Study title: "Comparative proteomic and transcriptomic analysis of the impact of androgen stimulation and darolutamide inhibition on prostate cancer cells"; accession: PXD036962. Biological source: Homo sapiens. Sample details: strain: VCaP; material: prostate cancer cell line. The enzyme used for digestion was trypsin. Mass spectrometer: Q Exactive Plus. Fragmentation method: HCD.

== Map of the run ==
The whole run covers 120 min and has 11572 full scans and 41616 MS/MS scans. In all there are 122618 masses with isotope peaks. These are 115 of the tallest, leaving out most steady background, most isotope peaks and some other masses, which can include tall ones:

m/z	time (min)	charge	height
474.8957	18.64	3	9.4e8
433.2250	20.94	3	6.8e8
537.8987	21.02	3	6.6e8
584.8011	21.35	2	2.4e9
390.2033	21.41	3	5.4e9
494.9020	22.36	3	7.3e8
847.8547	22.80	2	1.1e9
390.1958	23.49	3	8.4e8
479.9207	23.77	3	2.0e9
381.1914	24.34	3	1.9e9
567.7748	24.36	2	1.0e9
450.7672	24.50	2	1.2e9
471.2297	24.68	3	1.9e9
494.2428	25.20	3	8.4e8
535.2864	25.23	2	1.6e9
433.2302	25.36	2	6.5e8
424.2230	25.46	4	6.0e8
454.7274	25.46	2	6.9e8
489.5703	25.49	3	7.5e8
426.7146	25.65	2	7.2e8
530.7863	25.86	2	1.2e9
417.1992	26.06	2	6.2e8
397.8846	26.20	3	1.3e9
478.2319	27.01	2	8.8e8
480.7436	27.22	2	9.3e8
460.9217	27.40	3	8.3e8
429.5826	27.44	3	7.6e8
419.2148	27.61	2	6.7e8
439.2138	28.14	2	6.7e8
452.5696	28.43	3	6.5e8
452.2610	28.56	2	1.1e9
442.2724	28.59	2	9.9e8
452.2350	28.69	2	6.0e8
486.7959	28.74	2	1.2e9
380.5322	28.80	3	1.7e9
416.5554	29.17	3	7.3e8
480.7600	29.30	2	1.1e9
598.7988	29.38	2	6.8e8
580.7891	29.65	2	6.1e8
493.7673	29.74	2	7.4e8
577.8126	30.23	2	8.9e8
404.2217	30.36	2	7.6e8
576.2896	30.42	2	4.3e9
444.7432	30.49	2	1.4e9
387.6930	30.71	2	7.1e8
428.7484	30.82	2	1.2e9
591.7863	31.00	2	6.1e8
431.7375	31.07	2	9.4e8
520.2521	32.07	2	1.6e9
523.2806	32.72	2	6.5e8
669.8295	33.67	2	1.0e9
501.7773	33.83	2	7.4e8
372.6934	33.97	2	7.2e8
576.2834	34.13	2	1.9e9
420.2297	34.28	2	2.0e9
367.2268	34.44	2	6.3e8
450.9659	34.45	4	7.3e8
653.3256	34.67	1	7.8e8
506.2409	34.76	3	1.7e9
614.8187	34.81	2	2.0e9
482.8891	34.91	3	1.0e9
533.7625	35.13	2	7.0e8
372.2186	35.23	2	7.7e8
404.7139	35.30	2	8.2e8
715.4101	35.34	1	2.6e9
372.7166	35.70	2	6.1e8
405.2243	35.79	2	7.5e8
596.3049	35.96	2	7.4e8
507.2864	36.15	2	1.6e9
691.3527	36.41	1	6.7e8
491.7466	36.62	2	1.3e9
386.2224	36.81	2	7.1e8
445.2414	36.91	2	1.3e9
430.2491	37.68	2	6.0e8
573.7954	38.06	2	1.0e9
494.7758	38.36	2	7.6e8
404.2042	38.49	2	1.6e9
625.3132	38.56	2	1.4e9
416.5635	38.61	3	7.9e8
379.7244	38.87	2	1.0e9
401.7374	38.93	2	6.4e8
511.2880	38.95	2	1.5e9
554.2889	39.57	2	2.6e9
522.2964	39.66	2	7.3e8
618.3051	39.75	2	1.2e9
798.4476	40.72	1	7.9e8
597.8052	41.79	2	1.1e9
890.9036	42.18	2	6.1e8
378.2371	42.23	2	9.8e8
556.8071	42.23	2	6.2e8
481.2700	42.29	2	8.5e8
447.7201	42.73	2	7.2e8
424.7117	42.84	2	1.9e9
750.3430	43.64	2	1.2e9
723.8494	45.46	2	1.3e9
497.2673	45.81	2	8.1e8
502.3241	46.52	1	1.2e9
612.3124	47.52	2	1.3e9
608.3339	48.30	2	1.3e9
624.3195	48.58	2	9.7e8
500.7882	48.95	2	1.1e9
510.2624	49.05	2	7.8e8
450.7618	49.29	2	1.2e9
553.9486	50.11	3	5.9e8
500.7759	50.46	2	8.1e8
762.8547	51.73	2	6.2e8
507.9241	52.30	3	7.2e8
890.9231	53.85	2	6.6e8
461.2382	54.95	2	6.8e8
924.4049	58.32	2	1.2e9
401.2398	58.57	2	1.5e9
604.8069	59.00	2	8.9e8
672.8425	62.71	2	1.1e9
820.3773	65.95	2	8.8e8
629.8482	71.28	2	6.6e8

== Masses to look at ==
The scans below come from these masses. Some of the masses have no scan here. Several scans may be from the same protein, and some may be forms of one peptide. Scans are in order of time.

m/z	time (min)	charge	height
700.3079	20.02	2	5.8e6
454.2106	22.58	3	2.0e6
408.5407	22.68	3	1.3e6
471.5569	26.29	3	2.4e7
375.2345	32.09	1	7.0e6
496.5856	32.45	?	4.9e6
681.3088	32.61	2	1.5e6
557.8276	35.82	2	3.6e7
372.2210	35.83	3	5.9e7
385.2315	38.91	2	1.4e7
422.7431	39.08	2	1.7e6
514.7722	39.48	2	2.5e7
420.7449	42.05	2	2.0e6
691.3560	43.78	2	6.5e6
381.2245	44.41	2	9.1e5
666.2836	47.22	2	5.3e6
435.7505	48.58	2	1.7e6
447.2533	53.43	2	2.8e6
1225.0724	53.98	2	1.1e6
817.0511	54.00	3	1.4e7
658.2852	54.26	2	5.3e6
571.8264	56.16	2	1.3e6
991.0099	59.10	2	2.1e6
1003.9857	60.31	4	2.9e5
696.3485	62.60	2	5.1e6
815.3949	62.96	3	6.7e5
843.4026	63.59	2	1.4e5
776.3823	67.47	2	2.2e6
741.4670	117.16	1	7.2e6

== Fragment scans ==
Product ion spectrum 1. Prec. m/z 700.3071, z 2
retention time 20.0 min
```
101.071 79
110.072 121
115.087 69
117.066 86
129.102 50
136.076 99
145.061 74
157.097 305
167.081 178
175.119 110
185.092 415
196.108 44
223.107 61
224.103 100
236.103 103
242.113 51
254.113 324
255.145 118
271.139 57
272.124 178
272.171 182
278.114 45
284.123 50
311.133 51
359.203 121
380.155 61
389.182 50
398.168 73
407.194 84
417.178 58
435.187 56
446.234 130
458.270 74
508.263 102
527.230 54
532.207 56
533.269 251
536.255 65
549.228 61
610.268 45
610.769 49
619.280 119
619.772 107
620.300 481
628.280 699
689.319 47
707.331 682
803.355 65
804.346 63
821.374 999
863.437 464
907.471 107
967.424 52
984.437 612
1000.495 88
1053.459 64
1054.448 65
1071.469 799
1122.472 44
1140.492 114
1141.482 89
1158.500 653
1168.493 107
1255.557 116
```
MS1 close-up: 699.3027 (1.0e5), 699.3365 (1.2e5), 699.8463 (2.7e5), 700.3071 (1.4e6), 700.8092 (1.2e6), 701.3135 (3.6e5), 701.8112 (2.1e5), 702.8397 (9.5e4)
Assignments: 175.119 [y(1) +R], 272.171 [y(2) +P], 359.203 [y(3) +S], 446.234 [y(4) +S], 533.269 [y(5) +S], 620.300 [y(6) +S], 707.331 [y(7) +S], 821.374 [y(8) +N], 984.437 [y(9) +Y], 1071.469 [y(10) +S], 1158.500 [y(11) +S], 1255.557 [y(12) +P], 628.280 [y(12)^2], 145.061 [b(2) +GS], 242.113 [b(3) +P], 255.145 [y(2)-NH3], 689.319 [y(7)-H2O], 803.355 [y(8)-H2O], 804.346 [y(8)-NH3], 1053.459 [y(10)-H2O], 1054.448 [y(10)-NH3], 527.230 [y(10)-H2O^2], 1140.492 [y(11)-H2O], 1141.482 [y(11)-NH3], 619.280 [y(12)-H2O^2], 619.772 [y(12)-NH3^2], 224.103 [b(3)-H2O], 311.133 [b(4)-H2O], 398.168 [b(5)-H2O], 117.066 [a(2)], 157.097 [int(SP-CO)], 167.081 [int(SP-H2O)], 185.092 [int(SP)], 254.113 [int(SPS-H2O)], 272.124 [int(SPS)], 278.114 [int(YN)], 435.187 [int(PSSY)], 549.228 [int(PSSYN)], 136.076 [Y immonium]
Candidate sequences:
1) GSPSSYNSSSSSPR (99%)

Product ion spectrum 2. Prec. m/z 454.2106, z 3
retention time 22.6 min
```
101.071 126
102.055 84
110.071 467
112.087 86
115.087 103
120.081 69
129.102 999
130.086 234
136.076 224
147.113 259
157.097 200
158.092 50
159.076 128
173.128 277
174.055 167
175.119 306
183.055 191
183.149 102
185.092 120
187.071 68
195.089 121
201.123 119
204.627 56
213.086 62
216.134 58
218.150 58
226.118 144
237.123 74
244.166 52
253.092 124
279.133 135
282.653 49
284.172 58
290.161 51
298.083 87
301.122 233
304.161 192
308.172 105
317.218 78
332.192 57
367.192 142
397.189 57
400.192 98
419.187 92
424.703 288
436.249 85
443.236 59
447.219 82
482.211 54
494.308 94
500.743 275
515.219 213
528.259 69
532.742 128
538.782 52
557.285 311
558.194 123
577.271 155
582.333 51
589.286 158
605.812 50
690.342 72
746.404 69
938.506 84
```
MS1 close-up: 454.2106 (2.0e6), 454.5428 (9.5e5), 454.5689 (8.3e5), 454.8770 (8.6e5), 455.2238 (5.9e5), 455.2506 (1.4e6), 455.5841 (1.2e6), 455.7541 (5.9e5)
Assignments: 147.113 [y(1) +K], 218.150 [y(2) +A], 332.192 [y(3) +N], 447.219 [y(4) +D], 690.342 [y(6) +DK], 528.259 [y(9)^2 +HDI], 558.194 [b(4)], 515.219 [b(8)^2], 129.102 [y(1)-H2O], 130.086 [y(1)-NH3], 201.123 [y(2)-NH3], 110.071 [H immonium]
Candidate sequences:
1) SW[Dioxidation]HDIDKDNAK (85%)

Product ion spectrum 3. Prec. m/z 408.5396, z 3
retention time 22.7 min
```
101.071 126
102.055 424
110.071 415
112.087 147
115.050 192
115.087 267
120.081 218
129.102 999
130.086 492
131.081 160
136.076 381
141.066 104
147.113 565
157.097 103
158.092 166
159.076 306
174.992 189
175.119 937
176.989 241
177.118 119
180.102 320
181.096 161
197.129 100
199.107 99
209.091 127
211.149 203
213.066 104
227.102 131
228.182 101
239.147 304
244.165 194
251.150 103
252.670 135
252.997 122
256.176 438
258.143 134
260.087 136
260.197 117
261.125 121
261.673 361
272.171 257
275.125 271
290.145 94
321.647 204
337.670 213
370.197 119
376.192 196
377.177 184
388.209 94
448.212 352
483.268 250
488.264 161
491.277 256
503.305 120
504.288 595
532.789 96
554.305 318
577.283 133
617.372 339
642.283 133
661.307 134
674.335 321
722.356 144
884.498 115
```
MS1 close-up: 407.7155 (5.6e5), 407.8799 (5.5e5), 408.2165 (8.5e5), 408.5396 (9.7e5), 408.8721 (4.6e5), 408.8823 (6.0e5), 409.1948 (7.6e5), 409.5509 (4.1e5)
Assignments: 147.113 [y(1) +K], 504.288 [y(4) +SNR], 617.372 [y(5) +L], 488.264 [y(9)^2], 129.102 [y(1)-H2O], 130.086 [y(1)-NH3], 112.087 [R-NH3 immonium]
Candidate sequences:
1) M[Oxidation]TSGDVLSNRK (90%)

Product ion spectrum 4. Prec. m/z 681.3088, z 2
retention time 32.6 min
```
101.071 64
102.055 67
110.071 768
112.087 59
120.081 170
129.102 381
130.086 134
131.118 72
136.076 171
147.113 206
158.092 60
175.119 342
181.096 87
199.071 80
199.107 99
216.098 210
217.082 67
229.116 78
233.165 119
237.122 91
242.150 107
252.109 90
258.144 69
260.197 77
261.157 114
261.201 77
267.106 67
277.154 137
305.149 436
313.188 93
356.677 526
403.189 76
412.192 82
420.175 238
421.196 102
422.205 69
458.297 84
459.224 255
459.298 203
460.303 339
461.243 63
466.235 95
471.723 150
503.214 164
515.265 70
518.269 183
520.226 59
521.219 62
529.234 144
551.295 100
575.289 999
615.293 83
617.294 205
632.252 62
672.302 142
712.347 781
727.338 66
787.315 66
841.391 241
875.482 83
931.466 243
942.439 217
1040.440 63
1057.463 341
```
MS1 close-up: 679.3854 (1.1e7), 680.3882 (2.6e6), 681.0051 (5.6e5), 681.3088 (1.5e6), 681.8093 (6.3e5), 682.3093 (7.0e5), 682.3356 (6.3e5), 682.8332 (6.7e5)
Assignments: 175.119 [y(1) +R], 461.243 [y(4) +SQA], 518.269 [y(5) +G], 575.289 [y(6) +G], 712.347 [y(7) +H], 356.677 [y(7)^2], 841.391 [y(8) +E], 421.196 [y(8)^2], 942.439 [y(9) +T], 471.723 [y(9)^2], 1057.463 [y(10) +D], 529.234 [y(10)^2], 305.149 [b(2) +[Formyl]-YI], 420.175 [b(3) +D], 521.219 [b(4) +T], 158.092 [y(1)-NH3], 412.192 [y(8)-H2O^2], 1040.440 [y(10)-NH3], 520.226 [y(10)-H2O^2], 503.214 [b(4)-H2O], 632.252 [b(5)-H2O], 277.154 [a(2)], 672.302 [parent-H2O^2], 199.071 [int(DT-H2O)], 216.098 [int(SQ)], 217.082 [int(DT)], 229.116 [int(ID)], 252.109 [int(HGG)], 267.106 [int(EH)], 101.071 [Q immonium], 102.055 [E immonium], 110.071 [H immonium], 112.087 [R-NH3 immonium], 136.076 [Y immonium]
Candidate sequences:
1) [Formyl]-YIDTEHGGSQAR (80%)

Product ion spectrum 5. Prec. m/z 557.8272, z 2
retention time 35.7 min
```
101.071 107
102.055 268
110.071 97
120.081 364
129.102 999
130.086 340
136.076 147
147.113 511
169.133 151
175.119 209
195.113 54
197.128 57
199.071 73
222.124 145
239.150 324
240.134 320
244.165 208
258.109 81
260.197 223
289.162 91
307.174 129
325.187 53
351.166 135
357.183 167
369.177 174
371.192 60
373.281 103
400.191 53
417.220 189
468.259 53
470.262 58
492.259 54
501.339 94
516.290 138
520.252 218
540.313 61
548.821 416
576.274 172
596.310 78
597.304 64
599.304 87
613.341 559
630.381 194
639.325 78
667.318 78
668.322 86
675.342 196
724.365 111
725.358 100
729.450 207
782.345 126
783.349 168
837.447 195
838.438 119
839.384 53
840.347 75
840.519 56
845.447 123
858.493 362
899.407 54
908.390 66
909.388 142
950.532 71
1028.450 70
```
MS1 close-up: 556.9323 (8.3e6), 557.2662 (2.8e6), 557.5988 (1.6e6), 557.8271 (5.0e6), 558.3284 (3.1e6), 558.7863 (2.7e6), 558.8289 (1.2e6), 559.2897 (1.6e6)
Assignments: 147.113 [y(1) +K], 260.197 [y(2) +I], 373.281 [y(3) +L], 501.339 [y(4) +Q], 630.381 [y(5) +E], 729.450 [y(6) +V], 858.493 [y(7) +E], 129.102 [y(1)-H2O], 130.086 [y(1)-NH3], 239.150 [b(2)-H2O], 240.134 [b(2)-NH3], 369.177 [b(3)-NH3], 596.310 [b(5)-H2O], 724.365 [b(6)-H2O], 837.447 [b(7)-H2O], 838.438 [b(7)-NH3], 950.532 [b(8)-H2O], 101.071 [a(1)], 548.821 [parent-H2O^2], 371.192 [int(EQL)], 470.262 [int(VEQL)], 102.055 [E immonium]
Candidate sequences:
1) QKEVEQLIK (99%)
Probable co-eluting peptide: RAEYFDGSEPVQNR [z=3] - 175.119 [y(1)], 289.162 [y(2)], 417.220 [y(3)], 516.290 [y(4)], 520.252 [b(4)], 613.341 [y(5)], 667.318 [b(5)], 782.345 [b(6)]

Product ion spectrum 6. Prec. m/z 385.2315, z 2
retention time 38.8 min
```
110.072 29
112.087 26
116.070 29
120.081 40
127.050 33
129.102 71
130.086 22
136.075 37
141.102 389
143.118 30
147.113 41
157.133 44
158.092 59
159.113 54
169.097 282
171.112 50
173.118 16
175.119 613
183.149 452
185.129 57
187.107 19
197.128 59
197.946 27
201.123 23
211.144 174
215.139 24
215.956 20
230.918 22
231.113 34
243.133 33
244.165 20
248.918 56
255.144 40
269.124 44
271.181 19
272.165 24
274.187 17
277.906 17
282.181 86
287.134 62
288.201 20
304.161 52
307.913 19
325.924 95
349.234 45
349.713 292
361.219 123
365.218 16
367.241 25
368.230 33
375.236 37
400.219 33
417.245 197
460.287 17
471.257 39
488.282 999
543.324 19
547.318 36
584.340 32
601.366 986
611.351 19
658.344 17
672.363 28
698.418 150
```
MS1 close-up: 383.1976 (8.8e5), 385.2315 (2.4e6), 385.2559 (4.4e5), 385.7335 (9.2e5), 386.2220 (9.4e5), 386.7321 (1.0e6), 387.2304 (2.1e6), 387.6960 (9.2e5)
Assignments: 175.119 [y(1) +R], 304.161 [y(2) +E], 417.245 [y(3) +L], 488.282 [y(4) +A], 601.366 [y(5) +L], 698.418 [y(6) +P], 349.713 [y(6)^2], 169.097 [b(2) +AP], 282.181 [b(3) +L], 158.092 [y(1)-NH3], 287.134 [y(2)-NH3], 400.219 [y(3)-NH3], 471.257 [y(4)-NH3], 584.340 [y(5)-NH3], 141.102 [a(2)], 157.133 [int(LA-CO)], 183.149 [int(PL-CO)], 185.129 [int(LA)], 211.144 [int(PL)], 215.139 [int(LE-CO)], 243.133 [int(LE)], 112.087 [R-NH3 immonium]
Candidate sequences:
1) APLALER (99%)

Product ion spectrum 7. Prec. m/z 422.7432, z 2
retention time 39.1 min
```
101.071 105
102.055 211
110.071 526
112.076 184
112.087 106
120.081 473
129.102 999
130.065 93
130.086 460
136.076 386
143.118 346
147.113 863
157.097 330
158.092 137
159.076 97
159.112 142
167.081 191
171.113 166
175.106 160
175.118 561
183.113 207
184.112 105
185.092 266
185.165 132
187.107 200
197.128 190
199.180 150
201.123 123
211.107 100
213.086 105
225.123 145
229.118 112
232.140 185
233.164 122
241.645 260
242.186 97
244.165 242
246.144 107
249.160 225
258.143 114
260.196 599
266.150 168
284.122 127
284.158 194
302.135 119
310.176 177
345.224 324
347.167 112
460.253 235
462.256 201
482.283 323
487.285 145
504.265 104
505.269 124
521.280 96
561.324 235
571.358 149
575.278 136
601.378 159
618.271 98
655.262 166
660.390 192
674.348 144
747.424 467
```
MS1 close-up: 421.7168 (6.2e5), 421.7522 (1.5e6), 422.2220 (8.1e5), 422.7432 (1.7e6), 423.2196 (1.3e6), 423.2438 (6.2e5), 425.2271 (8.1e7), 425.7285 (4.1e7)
Assignments: 147.113 [y(1) +K], 260.196 [y(2) +L], 462.256 [y(4) +SD], 561.324 [y(5) +V], 660.390 [y(6) +V], 747.424 [y(7) +S], 185.092 [b(2) +PS], 284.158 [b(3) +V], 129.102 [y(1)-H2O], 130.086 [y(1)-NH3], 242.186 [y(2)-H2O], 167.081 [b(2)-H2O], 266.150 [b(3)-H2O], 157.097 [a(2)], 284.122 [int(VSD-H2O)], 302.135 [int(VSD)]
Candidate sequences:
1) PSVVSDLK (99%)

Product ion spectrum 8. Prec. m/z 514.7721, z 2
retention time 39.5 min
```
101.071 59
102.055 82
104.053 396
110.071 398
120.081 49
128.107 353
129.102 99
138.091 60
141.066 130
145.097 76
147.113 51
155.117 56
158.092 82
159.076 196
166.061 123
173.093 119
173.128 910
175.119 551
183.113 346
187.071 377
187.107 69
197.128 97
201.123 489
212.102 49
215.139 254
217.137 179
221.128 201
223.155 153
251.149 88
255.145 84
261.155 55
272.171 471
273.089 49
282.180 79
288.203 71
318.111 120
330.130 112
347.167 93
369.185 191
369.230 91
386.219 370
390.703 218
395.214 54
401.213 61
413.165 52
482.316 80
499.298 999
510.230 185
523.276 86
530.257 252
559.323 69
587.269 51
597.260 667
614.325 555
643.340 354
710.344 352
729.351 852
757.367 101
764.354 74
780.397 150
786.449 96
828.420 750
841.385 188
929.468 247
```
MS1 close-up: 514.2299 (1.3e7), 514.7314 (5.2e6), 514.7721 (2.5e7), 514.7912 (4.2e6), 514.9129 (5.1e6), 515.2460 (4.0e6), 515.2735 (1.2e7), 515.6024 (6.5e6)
Assignments: 175.119 [y(1) +R], 499.298 [y(4) +LPN], 614.325 [y(5) +D], 729.351 [y(6) +D], 828.420 [y(7) +V], 929.468 [y(8) +T], 201.123 [b(2) +VT], 158.092 [y(1)-NH3], 369.185 [y(3)-NH3], 183.113 [b(2)-H2O], 282.180 [b(3)-H2O], 173.128 [a(2)], 212.102 [int(PN)], 330.130 [int(VDD)]
Candidate sequences:
1) VTVDDLPNR (99%)

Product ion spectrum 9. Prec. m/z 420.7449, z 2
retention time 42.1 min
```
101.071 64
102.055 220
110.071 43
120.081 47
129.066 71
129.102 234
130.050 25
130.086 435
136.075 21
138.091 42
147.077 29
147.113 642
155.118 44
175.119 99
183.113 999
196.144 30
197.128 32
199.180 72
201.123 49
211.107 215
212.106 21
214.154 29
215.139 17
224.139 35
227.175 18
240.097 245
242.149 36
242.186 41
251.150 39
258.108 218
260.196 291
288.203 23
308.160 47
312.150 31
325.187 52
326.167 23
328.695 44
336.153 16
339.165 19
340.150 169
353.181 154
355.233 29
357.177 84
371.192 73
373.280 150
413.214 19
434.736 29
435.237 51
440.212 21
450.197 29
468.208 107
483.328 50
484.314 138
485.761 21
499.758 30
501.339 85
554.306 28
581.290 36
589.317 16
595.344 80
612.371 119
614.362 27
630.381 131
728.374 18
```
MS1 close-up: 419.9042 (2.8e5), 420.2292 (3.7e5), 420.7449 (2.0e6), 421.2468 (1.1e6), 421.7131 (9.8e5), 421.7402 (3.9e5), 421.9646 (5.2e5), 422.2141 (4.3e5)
Relative to scan 5, this peptide measures about 274.16 Da lighter. Recurring here: scan 5's y(1), y(2), y(3), y(4) and y(5).
Assignments: 147.113 [y(1) +K], 260.196 [y(2) +I], 373.280 [y(3) +L], 501.339 [y(4) +Q], 630.381 [y(5) +E], 211.107 [b(2) +E[Dehydrated]V], 340.150 [b(3) +E], 468.208 [b(4) +Q], 581.290 [b(5) +L], 129.102 [y(1)-H2O], 130.086 [y(1)-NH3], 242.186 [y(2)-H2O], 483.328 [y(4)-H2O], 484.314 [y(4)-NH3], 612.371 [y(5)-H2O], 450.197 [b(4)-H2O], 183.113 [a(2)], 440.212 [a(4)], 199.180 [int(LI-CO)], 214.154 [int(QL-CO)], 227.175 [int(LI)], 240.097 [int(EQ-H2O)], 242.149 [int(QL)], 258.108 [int(EQ)], 339.165 [int(VEQ-H2O)], 353.181 [int(EQL-H2O)], 355.233 [int(QLI)], 357.177 [int(VEQ)], 371.192 [int(EQL)], 101.071 [Q immonium], 102.055 [E immonium]
Candidate sequences:
1) E[Dehydrated]VEQLIK (70%)
2) EVE[Dehydrated]QLIK (15%)
The fragments leave the site open.

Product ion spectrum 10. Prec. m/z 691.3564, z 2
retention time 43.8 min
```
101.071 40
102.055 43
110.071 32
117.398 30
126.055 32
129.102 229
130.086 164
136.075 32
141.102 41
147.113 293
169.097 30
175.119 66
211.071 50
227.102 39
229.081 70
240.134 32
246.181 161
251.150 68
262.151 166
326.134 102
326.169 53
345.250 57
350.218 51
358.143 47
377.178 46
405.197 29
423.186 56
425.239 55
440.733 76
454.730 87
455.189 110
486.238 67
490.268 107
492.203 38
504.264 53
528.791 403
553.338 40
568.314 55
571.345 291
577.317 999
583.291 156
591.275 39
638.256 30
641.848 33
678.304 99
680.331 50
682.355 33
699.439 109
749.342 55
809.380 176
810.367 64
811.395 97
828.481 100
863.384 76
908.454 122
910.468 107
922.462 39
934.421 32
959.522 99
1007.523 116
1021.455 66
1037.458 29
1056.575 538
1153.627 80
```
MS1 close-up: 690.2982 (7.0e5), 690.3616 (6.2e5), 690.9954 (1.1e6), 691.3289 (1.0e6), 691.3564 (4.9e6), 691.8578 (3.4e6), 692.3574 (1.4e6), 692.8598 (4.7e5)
Assignments: 147.113 [y(1) +K], 246.181 [y(2) +V], 345.250 [y(3) +V], 571.345 [y(5) +PE], 699.439 [y(6) +K], 828.481 [y(7) +E], 959.522 [y(8) +M], 1056.575 [y(9) +P], 528.791 [y(9)^2], 1153.627 [y(10) +P], 577.317 [y(10)^2], 229.081 [b(2) +[Formyl]-EA], 326.134 [b(3) +P], 423.186 [b(4) +P], 1037.458 [b(9)], 129.102 [y(1)-H2O], 130.086 [y(1)-NH3], 553.338 [y(5)-H2O], 568.314 [y(10)-H2O^2], 211.071 [b(2)-H2O], 682.355 [parent-H2O^2], 141.102 [int(AP-CO)], 169.097 [int(AP)], 227.102 [int(PE)], 326.169 [int(PEV)], 358.143 [int(PME)], 425.239 [int(PEVV)], 486.238 [int(PMEK)], 583.291 [int(PPMEK)], 102.055 [E immonium]
Candidate sequences:
1) [Formyl]-EAPPMEKPEVVK (85%)

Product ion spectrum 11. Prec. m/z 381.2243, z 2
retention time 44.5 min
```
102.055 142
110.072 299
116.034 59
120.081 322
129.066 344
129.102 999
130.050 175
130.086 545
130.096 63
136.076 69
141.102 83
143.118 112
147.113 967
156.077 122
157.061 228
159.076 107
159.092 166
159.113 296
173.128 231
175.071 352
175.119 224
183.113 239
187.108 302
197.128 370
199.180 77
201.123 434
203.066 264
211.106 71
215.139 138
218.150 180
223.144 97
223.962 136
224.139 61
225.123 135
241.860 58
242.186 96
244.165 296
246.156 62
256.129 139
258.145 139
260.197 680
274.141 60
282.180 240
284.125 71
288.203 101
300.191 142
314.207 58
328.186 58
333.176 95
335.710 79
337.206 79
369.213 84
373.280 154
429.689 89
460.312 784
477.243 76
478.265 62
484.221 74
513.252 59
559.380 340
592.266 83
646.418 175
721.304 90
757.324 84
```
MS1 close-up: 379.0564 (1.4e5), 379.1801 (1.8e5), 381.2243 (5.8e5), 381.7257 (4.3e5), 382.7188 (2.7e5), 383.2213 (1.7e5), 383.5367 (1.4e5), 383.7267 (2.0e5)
Assignments: 147.113 [y(1) +K], 260.197 [y(2) +L], 373.280 [y(3) +L], 460.312 [y(4) +S], 559.380 [y(5) +V], 646.418 [y(6) +S], 203.066 [b(2) +DS], 129.102 [y(1)-H2O], 130.086 [y(1)-NH3], 242.186 [y(2)-H2O], 284.125 [b(3)-H2O], 175.071 [a(2)], 274.141 [a(3)], 282.180 [int(VSL-H2O)], 300.191 [int(VSL)], 314.207 [int(SLL)]
Candidate sequences:
1) DSVSLLK (99%)

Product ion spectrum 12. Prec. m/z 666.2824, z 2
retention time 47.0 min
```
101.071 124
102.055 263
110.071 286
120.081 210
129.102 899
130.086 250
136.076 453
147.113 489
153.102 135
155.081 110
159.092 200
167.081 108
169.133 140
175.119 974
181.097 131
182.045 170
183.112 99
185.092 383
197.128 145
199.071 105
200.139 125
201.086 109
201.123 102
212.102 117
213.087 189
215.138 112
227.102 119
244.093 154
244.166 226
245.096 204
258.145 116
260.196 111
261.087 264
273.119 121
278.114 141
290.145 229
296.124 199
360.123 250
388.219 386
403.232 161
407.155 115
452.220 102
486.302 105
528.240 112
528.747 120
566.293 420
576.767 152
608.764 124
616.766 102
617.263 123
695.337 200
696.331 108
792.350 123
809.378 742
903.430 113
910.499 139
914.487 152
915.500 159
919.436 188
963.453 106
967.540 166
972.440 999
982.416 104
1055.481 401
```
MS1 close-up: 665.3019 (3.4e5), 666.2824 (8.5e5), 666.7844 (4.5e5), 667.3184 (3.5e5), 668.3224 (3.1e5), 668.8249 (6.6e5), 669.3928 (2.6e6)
Assignments: 175.119 [y(1) +R], 290.145 [y(2) +D], 403.232 [y(3) +L], 566.293 [y(4) +Y], 695.337 [y(5) +E], 809.378 [y(6) +N], 972.440 [y(7) +Y], 608.764 [y(9)^2 +PM[Oxidation]], 213.087 [b(2) +DP], 360.123 [b(3) +M[Oxidation]], 273.119 [y(2)-NH3], 792.350 [y(6)-NH3], 1055.481 [y(8)-CH4SO], 576.767 [y(9)-CH4SO^2], 296.124 [b(3)-CH4SO], 185.092 [a(2)], 407.155 [int(YNE)], 102.055 [E immonium], 136.076 [Y immonium]
Candidate sequences:
1) DPM[Oxidation]YNEYLDR (99%)

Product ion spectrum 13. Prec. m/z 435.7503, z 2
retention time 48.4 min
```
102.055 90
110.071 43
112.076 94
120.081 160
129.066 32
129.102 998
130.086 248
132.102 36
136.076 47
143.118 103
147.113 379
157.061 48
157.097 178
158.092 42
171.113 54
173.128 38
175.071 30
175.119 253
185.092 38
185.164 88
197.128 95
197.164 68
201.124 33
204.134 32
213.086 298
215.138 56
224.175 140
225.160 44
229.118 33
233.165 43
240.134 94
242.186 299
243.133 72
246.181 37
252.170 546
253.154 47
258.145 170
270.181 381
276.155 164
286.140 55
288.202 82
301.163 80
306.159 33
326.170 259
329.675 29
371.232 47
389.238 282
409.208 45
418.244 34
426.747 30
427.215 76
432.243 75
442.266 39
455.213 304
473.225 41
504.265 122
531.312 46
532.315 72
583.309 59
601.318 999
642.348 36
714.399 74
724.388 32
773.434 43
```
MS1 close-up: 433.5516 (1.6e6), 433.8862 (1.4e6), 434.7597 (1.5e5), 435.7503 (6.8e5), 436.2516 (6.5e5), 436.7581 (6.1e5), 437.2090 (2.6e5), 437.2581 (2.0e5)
Assignments: 147.113 [y(1) +K], 276.155 [y(2) +E], 389.238 [y(3) +L], 504.265 [y(4) +D], 601.318 [y(5) +P], 301.163 [y(5)^2], 714.399 [y(6) +L], 157.097 [b(1) +[Formyl]-K], 270.181 [b(2) +L], 724.388 [b(6)], 130.086 [y(1)-NH3], 258.145 [y(2)-H2O], 371.232 [y(3)-H2O], 583.309 [y(5)-H2O], 252.170 [b(2)-H2O], 253.154 [b(2)-NH3], 129.102 [a(1)], 242.186 [a(2)], 426.747 [parent-H2O^2], 185.092 [int(PD-CO)], 201.124 [int(DL-CO)], 213.086 [int(PD)], 215.138 [int(LE-CO)], 229.118 [int(DL)], 243.133 [int(LE)], 326.170 [int(LPD)], 455.213 [int(PDLE)], 102.055 [E immonium]
Candidate sequences:
1) [Formyl]-KLPDLEK (80%)
2) K[Formyl]LPDLEK (5%)
The fragments leave the site open.

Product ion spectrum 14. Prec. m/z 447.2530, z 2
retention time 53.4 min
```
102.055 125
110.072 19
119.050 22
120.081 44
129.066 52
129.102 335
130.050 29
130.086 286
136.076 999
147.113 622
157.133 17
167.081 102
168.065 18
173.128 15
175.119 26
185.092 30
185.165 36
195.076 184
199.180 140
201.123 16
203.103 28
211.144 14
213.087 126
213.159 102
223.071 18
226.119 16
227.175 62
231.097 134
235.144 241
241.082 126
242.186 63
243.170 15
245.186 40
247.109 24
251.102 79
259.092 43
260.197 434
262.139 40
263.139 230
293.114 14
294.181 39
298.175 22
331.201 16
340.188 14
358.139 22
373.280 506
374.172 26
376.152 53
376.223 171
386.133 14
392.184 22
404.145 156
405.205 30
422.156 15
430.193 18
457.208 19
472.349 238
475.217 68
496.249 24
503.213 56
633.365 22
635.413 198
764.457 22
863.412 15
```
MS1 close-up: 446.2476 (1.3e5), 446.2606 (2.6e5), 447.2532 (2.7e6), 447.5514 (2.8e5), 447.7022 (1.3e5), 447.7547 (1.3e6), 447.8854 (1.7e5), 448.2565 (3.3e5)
Assignments: 147.113 [y(1) +K], 260.197 [y(2) +L], 373.280 [y(3) +L], 472.349 [y(4) +V], 635.413 [y(5) +Y], 764.457 [y(6) +E], 259.092 [b(2) +EE], 422.156 [b(3) +Y], 129.102 [y(1)-H2O], 130.086 [y(1)-NH3], 242.186 [y(2)-H2O], 243.170 [y(2)-NH3], 241.082 [b(2)-H2O], 404.145 [b(3)-H2O], 503.213 [b(4)-H2O], 102.055 [a(1)], 231.097 [a(2)], 185.165 [int(VL-CO)], 199.180 [int(LL-CO)], 213.159 [int(VL)], 227.175 [int(LL)], 235.144 [int(YV-CO)], 263.139 [int(YV)], 293.114 [int(EY)], 374.172 [int(EYV-H2O)], 376.223 [int(YVL)], 392.184 [int(EYV)], 136.076 [Y immonium]
Candidate sequences:
1) EEYVLLK (99%)

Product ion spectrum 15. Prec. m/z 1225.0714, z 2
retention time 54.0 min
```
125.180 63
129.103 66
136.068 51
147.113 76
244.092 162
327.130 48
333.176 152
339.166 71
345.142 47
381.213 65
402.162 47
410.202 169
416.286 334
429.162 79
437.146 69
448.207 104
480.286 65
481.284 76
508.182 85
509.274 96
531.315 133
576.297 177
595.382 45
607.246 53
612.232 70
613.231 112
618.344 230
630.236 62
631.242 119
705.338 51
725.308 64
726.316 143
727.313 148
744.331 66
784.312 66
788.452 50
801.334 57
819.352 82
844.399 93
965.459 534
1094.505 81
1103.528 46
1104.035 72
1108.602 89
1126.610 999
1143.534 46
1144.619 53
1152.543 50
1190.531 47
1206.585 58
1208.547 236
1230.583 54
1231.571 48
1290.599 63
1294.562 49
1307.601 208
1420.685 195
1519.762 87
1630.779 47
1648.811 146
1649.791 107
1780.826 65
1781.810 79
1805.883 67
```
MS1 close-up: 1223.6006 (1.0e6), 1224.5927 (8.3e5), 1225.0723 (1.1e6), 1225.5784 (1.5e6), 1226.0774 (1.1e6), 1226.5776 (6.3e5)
Assignments: 147.113 [y(1) +K], 333.176 [y(3) +GE], 448.207 [y(4) +D], 576.297 [y(5) +K], 705.338 [y(6) +E], 965.459 [y(8) +PY], 1094.505 [y(9) +E], 1208.547 [y(10) +N], 1307.601 [y(11) +V], 1420.685 [y(12) +L], 1519.762 [y(13) +V], 1648.811 [y(14) +E], 1103.528 [y(21)^2], 244.092 [b(2) +NE], 345.142 [b(3) +T], 402.162 [b(4) +G], 801.334 [b(9)], 129.103 [y(1)-H2O], 1190.531 [y(10)-H2O], 1290.599 [y(11)-NH3], 1630.779 [y(14)-H2O], 327.130 [b(3)-H2O], 784.312 [b(9)-NH3], 1104.035 [y(21)^2+i]
Candidate sequences:
1) NETGGGEGVEVLVNEPYEKDGEK (99%)

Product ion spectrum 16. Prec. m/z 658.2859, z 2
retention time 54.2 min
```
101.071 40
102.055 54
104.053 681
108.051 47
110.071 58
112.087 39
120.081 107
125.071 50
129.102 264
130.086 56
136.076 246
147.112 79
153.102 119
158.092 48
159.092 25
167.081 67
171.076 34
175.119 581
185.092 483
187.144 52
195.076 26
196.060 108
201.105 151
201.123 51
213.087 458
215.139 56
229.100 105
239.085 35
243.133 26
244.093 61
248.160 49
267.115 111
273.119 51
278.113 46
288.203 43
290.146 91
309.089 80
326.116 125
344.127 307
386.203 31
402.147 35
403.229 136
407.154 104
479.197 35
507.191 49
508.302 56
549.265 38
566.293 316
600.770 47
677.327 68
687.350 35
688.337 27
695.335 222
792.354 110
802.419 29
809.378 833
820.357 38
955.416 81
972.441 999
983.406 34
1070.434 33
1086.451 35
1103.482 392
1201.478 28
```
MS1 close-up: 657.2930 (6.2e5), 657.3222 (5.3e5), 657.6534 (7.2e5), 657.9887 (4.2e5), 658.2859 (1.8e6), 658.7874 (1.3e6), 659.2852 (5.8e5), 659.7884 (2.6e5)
Against scan 12, the neutral mass is about 15.99 Da lighter. Shared peaks include scan 12's b(2), y(1), y(2), y(3), y(4), y(5), y(6) and y(7). Moved by the same mass, divided by the ion's charge: scan 12's b(3) to 344.127, y(9)^2 to 600.770.
Assignments: 175.119 [y(1) +R], 290.146 [y(2) +D], 403.229 [y(3) +L], 566.293 [y(4) +Y], 695.335 [y(5) +E], 809.378 [y(6) +N], 972.441 [y(7) +Y], 1103.482 [y(8) +M], 600.770 [y(9)^2 +P], 213.087 [b(2) +DP], 344.127 [b(3) +M], 507.191 [b(4) +Y], 158.092 [y(1)-NH3], 273.119 [y(2)-NH3], 386.203 [y(3)-NH3], 549.265 [y(4)-NH3], 677.327 [y(5)-H2O], 792.354 [y(6)-NH3], 955.416 [y(7)-NH3], 1086.451 [y(8)-NH3], 195.076 [b(2)-H2O], 326.116 [b(3)-H2O], 185.092 [a(2)], 479.197 [a(4)], 201.105 [int(PM-CO)], 229.100 [int(PM)], 244.093 [int(NE)], 278.113 [int(YN)], 407.154 [int(YNE)], 102.055 [E immonium], 104.053 [M immonium], 112.087 [R-NH3 immonium], 136.076 [Y immonium]
Candidate sequences:
1) DPMYNEYLDR (99%)

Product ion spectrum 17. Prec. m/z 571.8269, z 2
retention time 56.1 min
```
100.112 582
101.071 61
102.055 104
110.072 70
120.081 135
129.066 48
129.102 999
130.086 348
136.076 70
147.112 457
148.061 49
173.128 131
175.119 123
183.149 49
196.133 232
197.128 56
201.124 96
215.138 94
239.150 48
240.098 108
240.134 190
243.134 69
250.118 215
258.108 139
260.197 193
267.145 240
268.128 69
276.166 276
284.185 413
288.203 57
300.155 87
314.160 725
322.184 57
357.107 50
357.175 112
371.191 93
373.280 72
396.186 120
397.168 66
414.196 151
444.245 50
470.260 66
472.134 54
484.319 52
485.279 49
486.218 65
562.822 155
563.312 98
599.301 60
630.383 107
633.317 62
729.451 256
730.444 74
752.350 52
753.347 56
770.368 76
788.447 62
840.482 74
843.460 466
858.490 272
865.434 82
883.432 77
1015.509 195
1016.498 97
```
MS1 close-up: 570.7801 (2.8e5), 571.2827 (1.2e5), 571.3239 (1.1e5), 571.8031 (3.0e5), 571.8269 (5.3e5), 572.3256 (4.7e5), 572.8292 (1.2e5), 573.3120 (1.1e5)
Compared with scan 5, this peptide measures about 28.00 Da heavier. Recurring here: that scan's y(1), y(2), y(3), y(5), y(6) and y(7).
Assignments: 147.112 [y(1) +K], 260.197 [y(2) +I], 373.280 [y(3) +L], 630.383 [y(5) +EQ], 729.451 [y(6) +V], 858.490 [y(7) +E], 414.196 [b(3) +[Formyl]-QKE], 770.368 [b(6) +VEQ], 129.102 [y(1)-H2O], 130.086 [y(1)-NH3], 484.319 [y(4)-NH3], 840.482 [y(7)-H2O], 485.279 [y(8)-NH3^2], 267.145 [b(2)-H2O], 268.128 [b(2)-NH3], 396.186 [b(3)-H2O], 397.168 [b(3)-NH3], 752.350 [b(6)-H2O], 753.347 [b(6)-NH3], 865.434 [b(7)-H2O], 129.066 [a(1)], 562.822 [parent-H2O^2], 563.312 [parent-NH3^2], 357.175 [int(VEQ)], 371.191 [int(EQL)], 470.260 [int(VEQL)], 486.218 [int(EVEQ)], 101.071 [Q immonium], 102.055 [E immonium]
Candidate sequences:
1) [Formyl]-QKEVEQLIK (75%)
2) QK[Formyl]EVEQLIK (15%)
The fragments leave the site open.

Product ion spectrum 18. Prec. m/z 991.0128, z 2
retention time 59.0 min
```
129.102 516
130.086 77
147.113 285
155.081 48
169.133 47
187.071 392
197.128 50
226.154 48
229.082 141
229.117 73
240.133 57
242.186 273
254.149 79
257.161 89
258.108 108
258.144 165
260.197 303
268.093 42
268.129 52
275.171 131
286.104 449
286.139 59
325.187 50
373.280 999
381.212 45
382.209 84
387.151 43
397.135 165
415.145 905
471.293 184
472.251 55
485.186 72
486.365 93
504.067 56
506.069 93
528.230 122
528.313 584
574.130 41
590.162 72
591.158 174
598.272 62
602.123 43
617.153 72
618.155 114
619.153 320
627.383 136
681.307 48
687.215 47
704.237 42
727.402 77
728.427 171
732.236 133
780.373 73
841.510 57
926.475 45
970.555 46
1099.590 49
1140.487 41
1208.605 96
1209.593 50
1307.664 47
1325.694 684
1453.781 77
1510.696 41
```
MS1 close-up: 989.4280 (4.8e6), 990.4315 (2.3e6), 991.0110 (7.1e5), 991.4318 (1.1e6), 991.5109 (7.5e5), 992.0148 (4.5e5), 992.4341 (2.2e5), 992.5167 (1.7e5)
Assignments: 147.113 [y(1) +K], 275.171 [y(2) +Q], 471.293 [y(4) +PV], 528.313 [y(5) +G], 627.383 [y(6) +V], 728.427 [y(7) +T], 841.510 [y(8) +I], 970.555 [y(9) +E], 1099.590 [y(10) +E], 1325.694 [y(12) +PE], 1453.781 [y(13) +K], 727.402 [y(13)^2], 229.082 [b(2) +[Formyl]-EA], 286.104 [b(3) +G], 415.145 [b(4) +E], 528.230 [b(5) +L], 129.102 [y(1)-H2O], 130.086 [y(1)-NH3], 257.161 [y(2)-H2O], 258.144 [y(2)-NH3], 268.093 [b(3)-H2O], 397.135 [b(4)-H2O], 258.108 [a(3)], 387.151 [a(4)], 155.081 [int(GP)], 169.133 [int(PV-CO)], 187.071 [int(GE)], 197.128 [int(PV)], 226.154 [int(KP)], 242.186 [int(LK)], 254.149 [int(VGP)], 325.187 [int(PVQ)], 382.209 [int(GPVQ)], 485.186 [int(PEEE)], 598.272 [int(PEEEI)]
Candidate sequences:
1) [Formyl]-EAGELKPEEEITVGPVQK (90%)

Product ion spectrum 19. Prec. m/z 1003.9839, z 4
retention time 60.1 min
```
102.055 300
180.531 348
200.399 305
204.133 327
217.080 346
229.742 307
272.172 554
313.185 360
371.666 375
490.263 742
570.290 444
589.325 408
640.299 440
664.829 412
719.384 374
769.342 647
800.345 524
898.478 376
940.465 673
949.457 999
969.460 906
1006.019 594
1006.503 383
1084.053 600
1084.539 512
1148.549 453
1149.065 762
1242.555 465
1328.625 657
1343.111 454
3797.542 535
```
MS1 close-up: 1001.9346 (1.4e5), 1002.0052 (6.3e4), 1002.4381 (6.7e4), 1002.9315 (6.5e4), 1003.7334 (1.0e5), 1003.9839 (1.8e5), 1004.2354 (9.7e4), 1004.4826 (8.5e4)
Assignments: 204.133 [y(2) +GK], 490.263 [y(5) +SQA], 589.325 [y(6) +V], 1328.625 [y(13)], 664.829 [y(13)^2], 949.457 [y(18)^2], 1006.019 [y(19)^2 +L], 1084.053 [y(21)^2 +GV], 640.299 [b(6)], 769.342 [b(7) +E], 969.460 [b(9) +TV], 1242.555 [b(12) +GSE], 1084.539 [y(11)-H2O], 940.465 [y(18)-H2O^2], 800.345 [b(16)-NH3^2], 217.080 [int(SE)], 313.185 [int(PSK)], 570.290 [int(PSKQE)], 102.055 [E immonium]
Candidate sequences:
1) REEGPAETVGSEASDTVEGVLPSKQEPENDQGVVSQAGK with an M+2 precursor (90%)

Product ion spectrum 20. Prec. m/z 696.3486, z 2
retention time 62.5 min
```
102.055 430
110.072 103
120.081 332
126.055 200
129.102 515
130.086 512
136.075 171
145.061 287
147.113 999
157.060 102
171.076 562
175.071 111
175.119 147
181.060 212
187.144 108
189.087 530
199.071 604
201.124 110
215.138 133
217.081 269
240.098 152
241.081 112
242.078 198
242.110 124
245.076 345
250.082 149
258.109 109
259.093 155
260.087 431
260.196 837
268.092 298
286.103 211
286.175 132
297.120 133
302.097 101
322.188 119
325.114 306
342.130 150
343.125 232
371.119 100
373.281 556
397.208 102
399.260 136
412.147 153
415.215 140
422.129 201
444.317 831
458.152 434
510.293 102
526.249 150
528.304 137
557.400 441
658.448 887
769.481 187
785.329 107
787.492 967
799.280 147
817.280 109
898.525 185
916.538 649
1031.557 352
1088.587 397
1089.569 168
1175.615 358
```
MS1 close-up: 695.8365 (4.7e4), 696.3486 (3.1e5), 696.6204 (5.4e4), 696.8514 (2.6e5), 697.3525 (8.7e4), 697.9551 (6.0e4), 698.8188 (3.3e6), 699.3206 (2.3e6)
Assignments: 147.113 [y(1) +K], 260.196 [y(2) +L], 373.281 [y(3) +L], 444.317 [y(4) +A], 557.400 [y(5) +L], 658.448 [y(6) +T], 787.492 [y(7) +E], 916.538 [y(8) +E], 1031.557 [y(9) +D], 1088.587 [y(10) +G], 1175.615 [y(11) +S], 217.081 [b(2) +ES], 129.102 [y(1)-H2O], 130.086 [y(1)-NH3], 769.481 [y(7)-H2O], 898.525 [y(8)-H2O], 199.071 [b(2)-H2O], 286.103 [b(3)-H2O], 343.125 [b(4)-H2O], 458.152 [b(5)-H2O], 817.280 [b(8)-H2O], 102.055 [a(1)], 189.087 [a(2)], 145.061 [int(SG)], 157.060 [int(SS-H2O)], 175.071 [int(SS)], 187.144 [int(TL-CO)], 215.138 [int(TL)], 241.081 [int(EE-H2O)], 242.078 [int(SGD-H2O)], 245.076 [int(DE)], 259.093 [int(EE)], 260.087 [int(SGD)], 286.175 [int(TLA)], 302.097 [int(GDE)], 399.260 [int(TLAL)], 415.215 [int(ETLA)]
Candidate sequences:
1) ESSGDEETLALLK (99%)

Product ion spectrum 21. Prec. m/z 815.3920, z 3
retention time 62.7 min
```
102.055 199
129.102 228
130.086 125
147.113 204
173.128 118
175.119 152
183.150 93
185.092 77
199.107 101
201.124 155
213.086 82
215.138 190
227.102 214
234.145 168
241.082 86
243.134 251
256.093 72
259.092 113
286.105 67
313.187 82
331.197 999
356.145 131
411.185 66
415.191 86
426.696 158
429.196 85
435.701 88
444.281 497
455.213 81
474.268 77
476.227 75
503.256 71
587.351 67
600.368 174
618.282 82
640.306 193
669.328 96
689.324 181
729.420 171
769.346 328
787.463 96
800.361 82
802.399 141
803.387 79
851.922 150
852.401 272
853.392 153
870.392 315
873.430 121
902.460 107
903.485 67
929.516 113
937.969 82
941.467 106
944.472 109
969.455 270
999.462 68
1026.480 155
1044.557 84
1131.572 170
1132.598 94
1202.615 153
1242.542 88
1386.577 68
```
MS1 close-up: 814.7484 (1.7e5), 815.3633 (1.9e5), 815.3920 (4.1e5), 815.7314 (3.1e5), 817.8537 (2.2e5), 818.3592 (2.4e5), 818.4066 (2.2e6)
Assignments: 147.113 [y(1) +K], 234.145 [y(2) +S], 331.197 [y(3) +P], 444.281 [y(4) +L], 600.368 [y(6) +GV], 729.420 [y(7) +E], 929.516 [y(9) +TV], 1044.557 [y(10) +D], 1131.572 [y(11) +S], 1202.615 [y(12) +A], 415.191 [b(3) +REE], 640.306 [b(6) +GPA], 769.346 [b(7) +E], 870.392 [b(8) +T], 435.701 [b(8)^2], 969.455 [b(9) +V], 1026.480 [b(10) +G], 1242.542 [b(12) +SE], 129.102 [y(1)-H2O], 130.086 [y(1)-NH3], 313.187 [y(3)-H2O], 426.696 [b(8)-H2O^2], 476.227 [b(9)-H2O^2], 941.467 [a(9)], 173.128 [int(TV-CO)], 185.092 [int(PS)], 201.124 [int(TV)], 241.082 [int(EE-H2O)], 259.092 [int(EE)], 102.055 [E immonium]
Candidate sequences:
1) REEGPAETVGSEASDTVEGVLPSK (90%)

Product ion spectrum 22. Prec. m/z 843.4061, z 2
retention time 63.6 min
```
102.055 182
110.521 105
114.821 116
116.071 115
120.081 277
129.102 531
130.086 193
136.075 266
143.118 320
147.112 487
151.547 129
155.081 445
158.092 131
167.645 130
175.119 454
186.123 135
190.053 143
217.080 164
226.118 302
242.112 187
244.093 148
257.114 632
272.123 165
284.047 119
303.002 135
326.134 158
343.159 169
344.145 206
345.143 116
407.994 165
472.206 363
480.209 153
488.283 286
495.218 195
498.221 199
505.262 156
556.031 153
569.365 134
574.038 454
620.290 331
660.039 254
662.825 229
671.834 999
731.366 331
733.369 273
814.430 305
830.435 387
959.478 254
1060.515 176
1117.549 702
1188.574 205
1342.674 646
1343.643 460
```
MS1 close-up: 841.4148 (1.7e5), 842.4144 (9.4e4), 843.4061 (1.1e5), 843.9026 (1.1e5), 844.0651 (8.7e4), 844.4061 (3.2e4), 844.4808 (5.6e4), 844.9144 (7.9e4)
Assignments: 175.119 [y(1) +R], 488.283 [y(4) +ALE], 731.366 [y(6) +QD], 830.435 [y(7) +V], 959.478 [y(8) +E], 1060.515 [y(9) +T], 1117.549 [y(10) +G], 1188.574 [y(11) +A], 1342.674 [y(13) +PG], 671.834 [y(13)^2], 257.114 [b(2) +[Formyl]-EV], 344.145 [b(3) +S], 498.221 [b(5) +PG], 158.092 [y(1)-NH3], 662.825 [y(13)-H2O^2], 326.134 [b(3)-H2O], 480.209 [b(5)-H2O], 155.081 [int(PG)], 226.118 [int(PGA)], 242.112 [int(SPG)], 244.093 [int(QD)], 343.159 [int(VQD)], 472.206 [int(EVQD)], 102.055 [E immonium]
Candidate sequences:
1) [Formyl]-EVSPGAGTEVQDALER (85%)

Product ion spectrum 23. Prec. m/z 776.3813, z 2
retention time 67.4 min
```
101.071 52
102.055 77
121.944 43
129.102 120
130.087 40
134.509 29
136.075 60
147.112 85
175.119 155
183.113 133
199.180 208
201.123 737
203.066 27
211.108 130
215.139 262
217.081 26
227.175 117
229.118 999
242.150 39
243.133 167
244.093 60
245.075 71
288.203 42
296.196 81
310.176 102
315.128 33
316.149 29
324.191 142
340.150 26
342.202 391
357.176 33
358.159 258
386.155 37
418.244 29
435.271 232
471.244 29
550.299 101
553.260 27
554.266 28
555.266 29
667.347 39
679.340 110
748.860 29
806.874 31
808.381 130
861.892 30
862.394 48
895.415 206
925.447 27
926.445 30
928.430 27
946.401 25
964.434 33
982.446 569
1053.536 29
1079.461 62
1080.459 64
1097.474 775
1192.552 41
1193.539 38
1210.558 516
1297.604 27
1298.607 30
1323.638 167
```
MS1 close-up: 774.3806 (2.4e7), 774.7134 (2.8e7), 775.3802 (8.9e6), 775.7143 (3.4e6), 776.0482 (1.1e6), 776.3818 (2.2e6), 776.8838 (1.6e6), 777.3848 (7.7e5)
Assignments: 175.119 [y(1) +R], 288.203 [y(2) +I], 435.271 [y(3) +F], 550.299 [y(4) +D], 679.340 [y(5) +E], 808.381 [y(6) +E], 895.415 [y(7) +S], 982.446 [y(8) +S], 1097.474 [y(9) +D], 1210.558 [y(10) +L], 1323.638 [y(11) +I], 229.118 [b(2) +EV], 342.202 [b(3) +I], 418.244 [y(3)-NH3], 964.434 [y(8)-H2O], 1079.461 [y(9)-H2O], 1192.552 [y(10)-H2O], 1193.539 [y(10)-NH3], 211.108 [b(2)-H2O], 324.191 [b(3)-H2O], 102.055 [a(1)], 201.123 [a(2)], 199.180 [int(IL-CO)], 203.066 [int(DS)], 217.081 [int(SE)], 227.175 [int(IL)], 245.075 [int(ED)], 316.149 [int(LDS)], 1080.459 [y(9)-H2O+i]
Candidate sequences:
1) EVILDSSEEDFIR (99%)

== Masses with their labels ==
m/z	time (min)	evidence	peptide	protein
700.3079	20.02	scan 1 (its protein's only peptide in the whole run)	GSPSSYNSSSSSPR	EPN3 (rests on one peptide)
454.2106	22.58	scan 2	SW[Dioxidation]HDIDKDNAK	SEC23A
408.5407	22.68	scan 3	M[Oxidation]TSGDVLSNRK	BPNT2
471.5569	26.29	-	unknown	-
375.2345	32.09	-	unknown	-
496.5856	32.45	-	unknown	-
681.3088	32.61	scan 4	[Formyl]-YIDTEHGGSQAR (uncertain)	SEC23A, if the peptide is right
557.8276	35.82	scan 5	QKEVEQLIK	PSMA4
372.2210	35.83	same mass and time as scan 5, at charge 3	QKEVEQLIK	PSMA4
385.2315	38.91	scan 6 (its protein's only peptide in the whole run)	APLALER	HMGCS2 (rests on one peptide)
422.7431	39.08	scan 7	PSVVSDLK	POLR3A
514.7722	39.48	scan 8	VTVDDLPNR	DIDO1
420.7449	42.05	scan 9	E[Dehydrated]VEQLIK (site uncertain)	PSMA4
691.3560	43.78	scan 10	[Formyl]-EAPPMEKPEVVK	RPS15
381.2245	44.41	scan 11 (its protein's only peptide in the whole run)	DSVSLLK	ANKRD26 (rests on one peptide)
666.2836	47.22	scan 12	DPM[Oxidation]YNEYLDR	GET4
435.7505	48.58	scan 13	[Formyl]-KLPDLEK (site uncertain)	BPNT2
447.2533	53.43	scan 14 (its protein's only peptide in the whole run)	EEYVLLK	ESRRA (rests on one peptide)
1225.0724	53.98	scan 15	NETGGGEGVEVLVNEPYEKDGEK	PITPNA
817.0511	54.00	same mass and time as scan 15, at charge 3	NETGGGEGVEVLVNEPYEKDGEK	PITPNA
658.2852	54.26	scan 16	DPMYNEYLDR	GET4
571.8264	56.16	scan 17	[Formyl]-QKEVEQLIK (site uncertain)	PSMA4
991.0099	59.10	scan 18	[Formyl]-EAGELKPEEEITVGPVQK	COPB1
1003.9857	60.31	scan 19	REEGPAETVGSEASDTVEGVLPSKQEPENDQGVVSQAGK with an M+2 precursor	DIDO1
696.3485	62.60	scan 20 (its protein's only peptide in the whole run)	ESSGDEETLALLK	HECTD4 (rests on one peptide)
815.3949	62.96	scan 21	REEGPAETVGSEASDTVEGVLPSK	DIDO1
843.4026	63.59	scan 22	[Formyl]-EVSPGAGTEVQDALER	SARM1
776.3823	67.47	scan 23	EVILDSSEEDFIR	PIKFYVE
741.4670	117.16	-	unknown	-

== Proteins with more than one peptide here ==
- Scans 3 and 13: 2 peptides of Golgi-resident adenosine 3',5'-bisphosphate 3'-phosphatase (BPNT2, Q9NX62). These scans cover residues 106-116 and 349-355 of its 359 residues.
- Scans 5, 9 and 17: 2 peptides of Proteasome subunit alpha type-4 (PSMA4, P25789). These scans cover residues 230-238 of its 261 residues.
- Scans 8, 19 and 21: 3 peptides of Death-inducer obliterator 1 (DIDO1, Q9BTC0). These scans cover residues 193-231 and 1439-1447 of its 2240 residues.